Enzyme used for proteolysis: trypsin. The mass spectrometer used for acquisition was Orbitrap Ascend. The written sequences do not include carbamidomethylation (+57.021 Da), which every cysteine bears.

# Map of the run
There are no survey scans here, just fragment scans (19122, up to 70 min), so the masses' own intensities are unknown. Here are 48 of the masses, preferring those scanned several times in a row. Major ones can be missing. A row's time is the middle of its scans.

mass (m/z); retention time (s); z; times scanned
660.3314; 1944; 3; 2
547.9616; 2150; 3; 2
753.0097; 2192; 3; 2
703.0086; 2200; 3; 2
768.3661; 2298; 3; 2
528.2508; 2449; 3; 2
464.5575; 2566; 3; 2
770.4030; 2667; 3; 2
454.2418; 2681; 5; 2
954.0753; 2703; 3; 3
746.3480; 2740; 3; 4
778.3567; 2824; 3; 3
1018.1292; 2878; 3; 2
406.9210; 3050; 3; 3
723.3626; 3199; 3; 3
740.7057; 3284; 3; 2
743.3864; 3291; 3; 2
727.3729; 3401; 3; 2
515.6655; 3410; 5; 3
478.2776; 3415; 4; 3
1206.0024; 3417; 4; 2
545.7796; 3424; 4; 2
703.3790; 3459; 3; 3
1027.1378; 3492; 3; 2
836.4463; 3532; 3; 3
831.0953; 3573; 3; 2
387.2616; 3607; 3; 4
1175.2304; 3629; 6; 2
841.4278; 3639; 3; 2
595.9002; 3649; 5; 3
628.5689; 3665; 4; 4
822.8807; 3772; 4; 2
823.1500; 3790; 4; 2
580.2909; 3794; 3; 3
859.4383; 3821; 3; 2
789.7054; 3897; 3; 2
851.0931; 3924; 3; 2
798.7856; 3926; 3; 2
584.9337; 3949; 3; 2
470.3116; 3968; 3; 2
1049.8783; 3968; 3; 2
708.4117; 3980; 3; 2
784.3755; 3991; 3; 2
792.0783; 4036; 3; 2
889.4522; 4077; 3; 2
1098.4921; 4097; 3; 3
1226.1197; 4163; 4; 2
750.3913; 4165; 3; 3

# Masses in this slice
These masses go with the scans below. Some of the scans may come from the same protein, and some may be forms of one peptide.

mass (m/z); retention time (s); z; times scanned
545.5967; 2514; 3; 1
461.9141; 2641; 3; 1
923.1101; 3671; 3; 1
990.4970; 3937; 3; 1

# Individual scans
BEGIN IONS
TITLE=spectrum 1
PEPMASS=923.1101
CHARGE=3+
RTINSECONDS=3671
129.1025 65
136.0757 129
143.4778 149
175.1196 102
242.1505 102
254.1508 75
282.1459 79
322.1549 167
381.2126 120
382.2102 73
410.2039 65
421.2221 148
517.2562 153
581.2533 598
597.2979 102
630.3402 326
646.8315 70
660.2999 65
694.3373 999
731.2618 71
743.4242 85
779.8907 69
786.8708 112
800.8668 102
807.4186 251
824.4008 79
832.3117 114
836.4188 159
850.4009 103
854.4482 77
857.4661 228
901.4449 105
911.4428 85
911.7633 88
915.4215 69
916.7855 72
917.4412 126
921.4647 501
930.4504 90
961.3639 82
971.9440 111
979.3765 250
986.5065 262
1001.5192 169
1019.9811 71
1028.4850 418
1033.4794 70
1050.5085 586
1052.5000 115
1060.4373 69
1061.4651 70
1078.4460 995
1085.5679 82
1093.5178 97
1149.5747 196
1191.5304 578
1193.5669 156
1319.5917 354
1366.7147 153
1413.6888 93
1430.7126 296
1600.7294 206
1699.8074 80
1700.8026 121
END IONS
Fragment ions: no ion series assigned
Candidate: no confident match

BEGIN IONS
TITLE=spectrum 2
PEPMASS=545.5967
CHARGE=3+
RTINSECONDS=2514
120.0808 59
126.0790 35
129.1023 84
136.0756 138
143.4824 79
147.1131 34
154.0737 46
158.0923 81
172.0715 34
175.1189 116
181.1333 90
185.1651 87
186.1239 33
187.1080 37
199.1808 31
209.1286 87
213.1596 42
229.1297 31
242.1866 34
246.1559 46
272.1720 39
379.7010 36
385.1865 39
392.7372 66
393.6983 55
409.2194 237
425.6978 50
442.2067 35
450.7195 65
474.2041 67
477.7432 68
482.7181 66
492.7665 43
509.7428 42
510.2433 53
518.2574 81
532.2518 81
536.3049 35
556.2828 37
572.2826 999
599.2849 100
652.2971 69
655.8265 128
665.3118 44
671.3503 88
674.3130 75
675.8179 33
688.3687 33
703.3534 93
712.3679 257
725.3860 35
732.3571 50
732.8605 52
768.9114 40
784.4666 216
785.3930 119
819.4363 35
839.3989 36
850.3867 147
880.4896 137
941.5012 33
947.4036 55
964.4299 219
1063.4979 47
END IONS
Fragment ions: {"175.1189": "y1 +R", "246.1559": "y2 +A", "409.2194": "y3 +Y", "572.2826": "y4 +Y", "671.3503": "y5 +V", "785.3930": "y6 +N", "675.8179": "y10++", "732.3571": "y11++ +L", "172.0715": "b2 +GN", "556.2828": "b5 +LRD", "703.3534": "b6 +F", "850.3867": "b7 +M[+15.9949]", "425.6978": "b7++", "964.4299": "b8 +N", "482.7181": "b8++", "1063.4979": "b9 +V", "532.2518": "b9++", "158.0923": "y1-NH3", "229.1297": "y2-NH3", "947.4036": "b8-NH3", "474.2041": "b8-NH3++", "120.0808": "immonium F", "136.0756": "immonium Y", "732.8605": "y11++ isotope"}
Candidate: GNLRDFM[+15.9949]NVYYAR
ID confidence: confident, 99%

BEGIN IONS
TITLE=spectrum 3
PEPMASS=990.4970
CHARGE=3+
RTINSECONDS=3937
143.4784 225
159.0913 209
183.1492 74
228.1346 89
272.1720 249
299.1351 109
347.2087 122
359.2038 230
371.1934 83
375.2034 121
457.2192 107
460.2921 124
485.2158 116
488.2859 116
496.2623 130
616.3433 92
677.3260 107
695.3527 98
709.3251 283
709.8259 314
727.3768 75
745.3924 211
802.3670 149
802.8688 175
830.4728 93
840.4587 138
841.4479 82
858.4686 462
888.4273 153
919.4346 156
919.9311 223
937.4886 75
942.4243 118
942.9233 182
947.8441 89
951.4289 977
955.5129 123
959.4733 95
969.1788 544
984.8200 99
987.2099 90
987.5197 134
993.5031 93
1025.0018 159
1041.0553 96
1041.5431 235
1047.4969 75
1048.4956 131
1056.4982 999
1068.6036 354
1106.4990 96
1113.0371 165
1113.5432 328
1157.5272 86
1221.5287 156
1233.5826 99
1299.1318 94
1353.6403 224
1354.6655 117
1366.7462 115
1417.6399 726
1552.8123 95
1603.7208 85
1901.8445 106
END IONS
Fragment ions: no ion series assigned
Candidate: unknown

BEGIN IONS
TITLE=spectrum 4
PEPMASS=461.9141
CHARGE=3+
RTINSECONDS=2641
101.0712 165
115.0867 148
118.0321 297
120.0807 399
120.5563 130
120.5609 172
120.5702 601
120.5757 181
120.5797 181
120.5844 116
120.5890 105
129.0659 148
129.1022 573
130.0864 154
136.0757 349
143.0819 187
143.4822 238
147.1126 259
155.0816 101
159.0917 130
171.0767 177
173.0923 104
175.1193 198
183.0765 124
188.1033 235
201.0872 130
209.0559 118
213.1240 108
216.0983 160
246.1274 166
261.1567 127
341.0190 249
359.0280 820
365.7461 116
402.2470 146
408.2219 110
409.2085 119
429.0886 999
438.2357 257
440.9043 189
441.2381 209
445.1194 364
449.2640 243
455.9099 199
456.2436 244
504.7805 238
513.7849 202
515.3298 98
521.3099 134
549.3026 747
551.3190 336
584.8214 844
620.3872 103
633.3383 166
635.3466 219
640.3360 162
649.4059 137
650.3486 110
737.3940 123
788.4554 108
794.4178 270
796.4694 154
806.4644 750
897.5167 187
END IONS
Fragment ions: {"147.1126": "y1 +K", "261.1567": "y2 +N", "408.2219": "y3 +F", "521.3099": "y4 +L", "649.4059": "y5 +K", "796.4694": "y6 +F", "897.5167": "y7 +T", "449.2640": "y7++", "513.7849": "y8++ +E", "549.3026": "y9++ +A", "584.8214": "y10++ +A", "635.3466": "y11++ +T", "216.0983": "b2 +NT", "129.1022": "y1-H2O", "130.0864": "y1-NH3", "504.7805": "y8-H2O++", "188.1033": "a2", "455.9099": "parent-H2O+++", "456.2436": "parent-NH3+++", "120.0807": "immonium F"}
Candidate: NTAAETFKLFNK
ID confidence: confident, 99%

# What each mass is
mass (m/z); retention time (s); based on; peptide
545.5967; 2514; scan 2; GNLRDFM[+15.9949]NVYYAR
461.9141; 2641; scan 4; NTAAETFKLFNK
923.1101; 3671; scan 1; unknown
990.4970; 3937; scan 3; unknown